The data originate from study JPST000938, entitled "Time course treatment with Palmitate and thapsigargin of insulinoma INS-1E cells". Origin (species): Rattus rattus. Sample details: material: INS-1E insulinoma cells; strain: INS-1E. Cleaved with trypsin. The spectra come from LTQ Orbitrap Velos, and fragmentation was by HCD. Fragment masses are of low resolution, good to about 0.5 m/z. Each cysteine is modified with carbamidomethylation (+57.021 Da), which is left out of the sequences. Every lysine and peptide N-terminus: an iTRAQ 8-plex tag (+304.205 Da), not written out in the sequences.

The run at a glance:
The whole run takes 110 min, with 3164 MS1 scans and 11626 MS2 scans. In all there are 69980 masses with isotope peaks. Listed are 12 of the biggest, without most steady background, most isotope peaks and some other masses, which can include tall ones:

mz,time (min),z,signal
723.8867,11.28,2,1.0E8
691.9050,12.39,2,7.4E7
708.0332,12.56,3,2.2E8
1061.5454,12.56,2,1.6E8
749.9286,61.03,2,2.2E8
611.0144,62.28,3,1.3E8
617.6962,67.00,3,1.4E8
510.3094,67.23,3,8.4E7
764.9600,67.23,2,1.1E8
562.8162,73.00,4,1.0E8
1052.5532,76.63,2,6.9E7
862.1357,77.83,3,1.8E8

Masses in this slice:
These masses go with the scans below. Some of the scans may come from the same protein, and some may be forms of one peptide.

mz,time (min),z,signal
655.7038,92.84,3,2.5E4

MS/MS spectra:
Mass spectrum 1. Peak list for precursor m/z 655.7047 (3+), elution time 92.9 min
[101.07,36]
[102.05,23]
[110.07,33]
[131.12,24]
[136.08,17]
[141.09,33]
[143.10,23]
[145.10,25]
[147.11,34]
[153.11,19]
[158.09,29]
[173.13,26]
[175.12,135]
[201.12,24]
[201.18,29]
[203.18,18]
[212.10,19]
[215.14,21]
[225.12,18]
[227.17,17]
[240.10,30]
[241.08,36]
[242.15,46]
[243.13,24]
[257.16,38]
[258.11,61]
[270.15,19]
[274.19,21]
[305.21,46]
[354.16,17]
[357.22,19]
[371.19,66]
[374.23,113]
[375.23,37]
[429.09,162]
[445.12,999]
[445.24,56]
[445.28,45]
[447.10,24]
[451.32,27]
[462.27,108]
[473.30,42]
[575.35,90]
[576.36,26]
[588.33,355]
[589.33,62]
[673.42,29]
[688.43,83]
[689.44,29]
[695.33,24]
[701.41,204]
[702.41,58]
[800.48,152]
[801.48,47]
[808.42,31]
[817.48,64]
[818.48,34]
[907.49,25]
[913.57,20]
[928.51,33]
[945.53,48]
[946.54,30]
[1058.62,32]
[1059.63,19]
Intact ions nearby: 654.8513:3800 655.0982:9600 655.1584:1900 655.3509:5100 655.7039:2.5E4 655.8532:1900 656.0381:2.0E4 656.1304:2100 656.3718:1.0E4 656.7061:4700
Peak annotations: 451.32 y1 | 588.33 y2 | 695.33 y9 2+ | 688.43 b4-NH3 | 800.48 b5-H2O | 928.51 b6-H2O | 110.07 imm H | 589.33 y2 iso1
Suggested sequence: ALSELQAM[Oxidation]VNHK
Confidence in the match: less likely

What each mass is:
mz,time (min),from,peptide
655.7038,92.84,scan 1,ALSELQAM[Oxidation]VNHK (only a guess)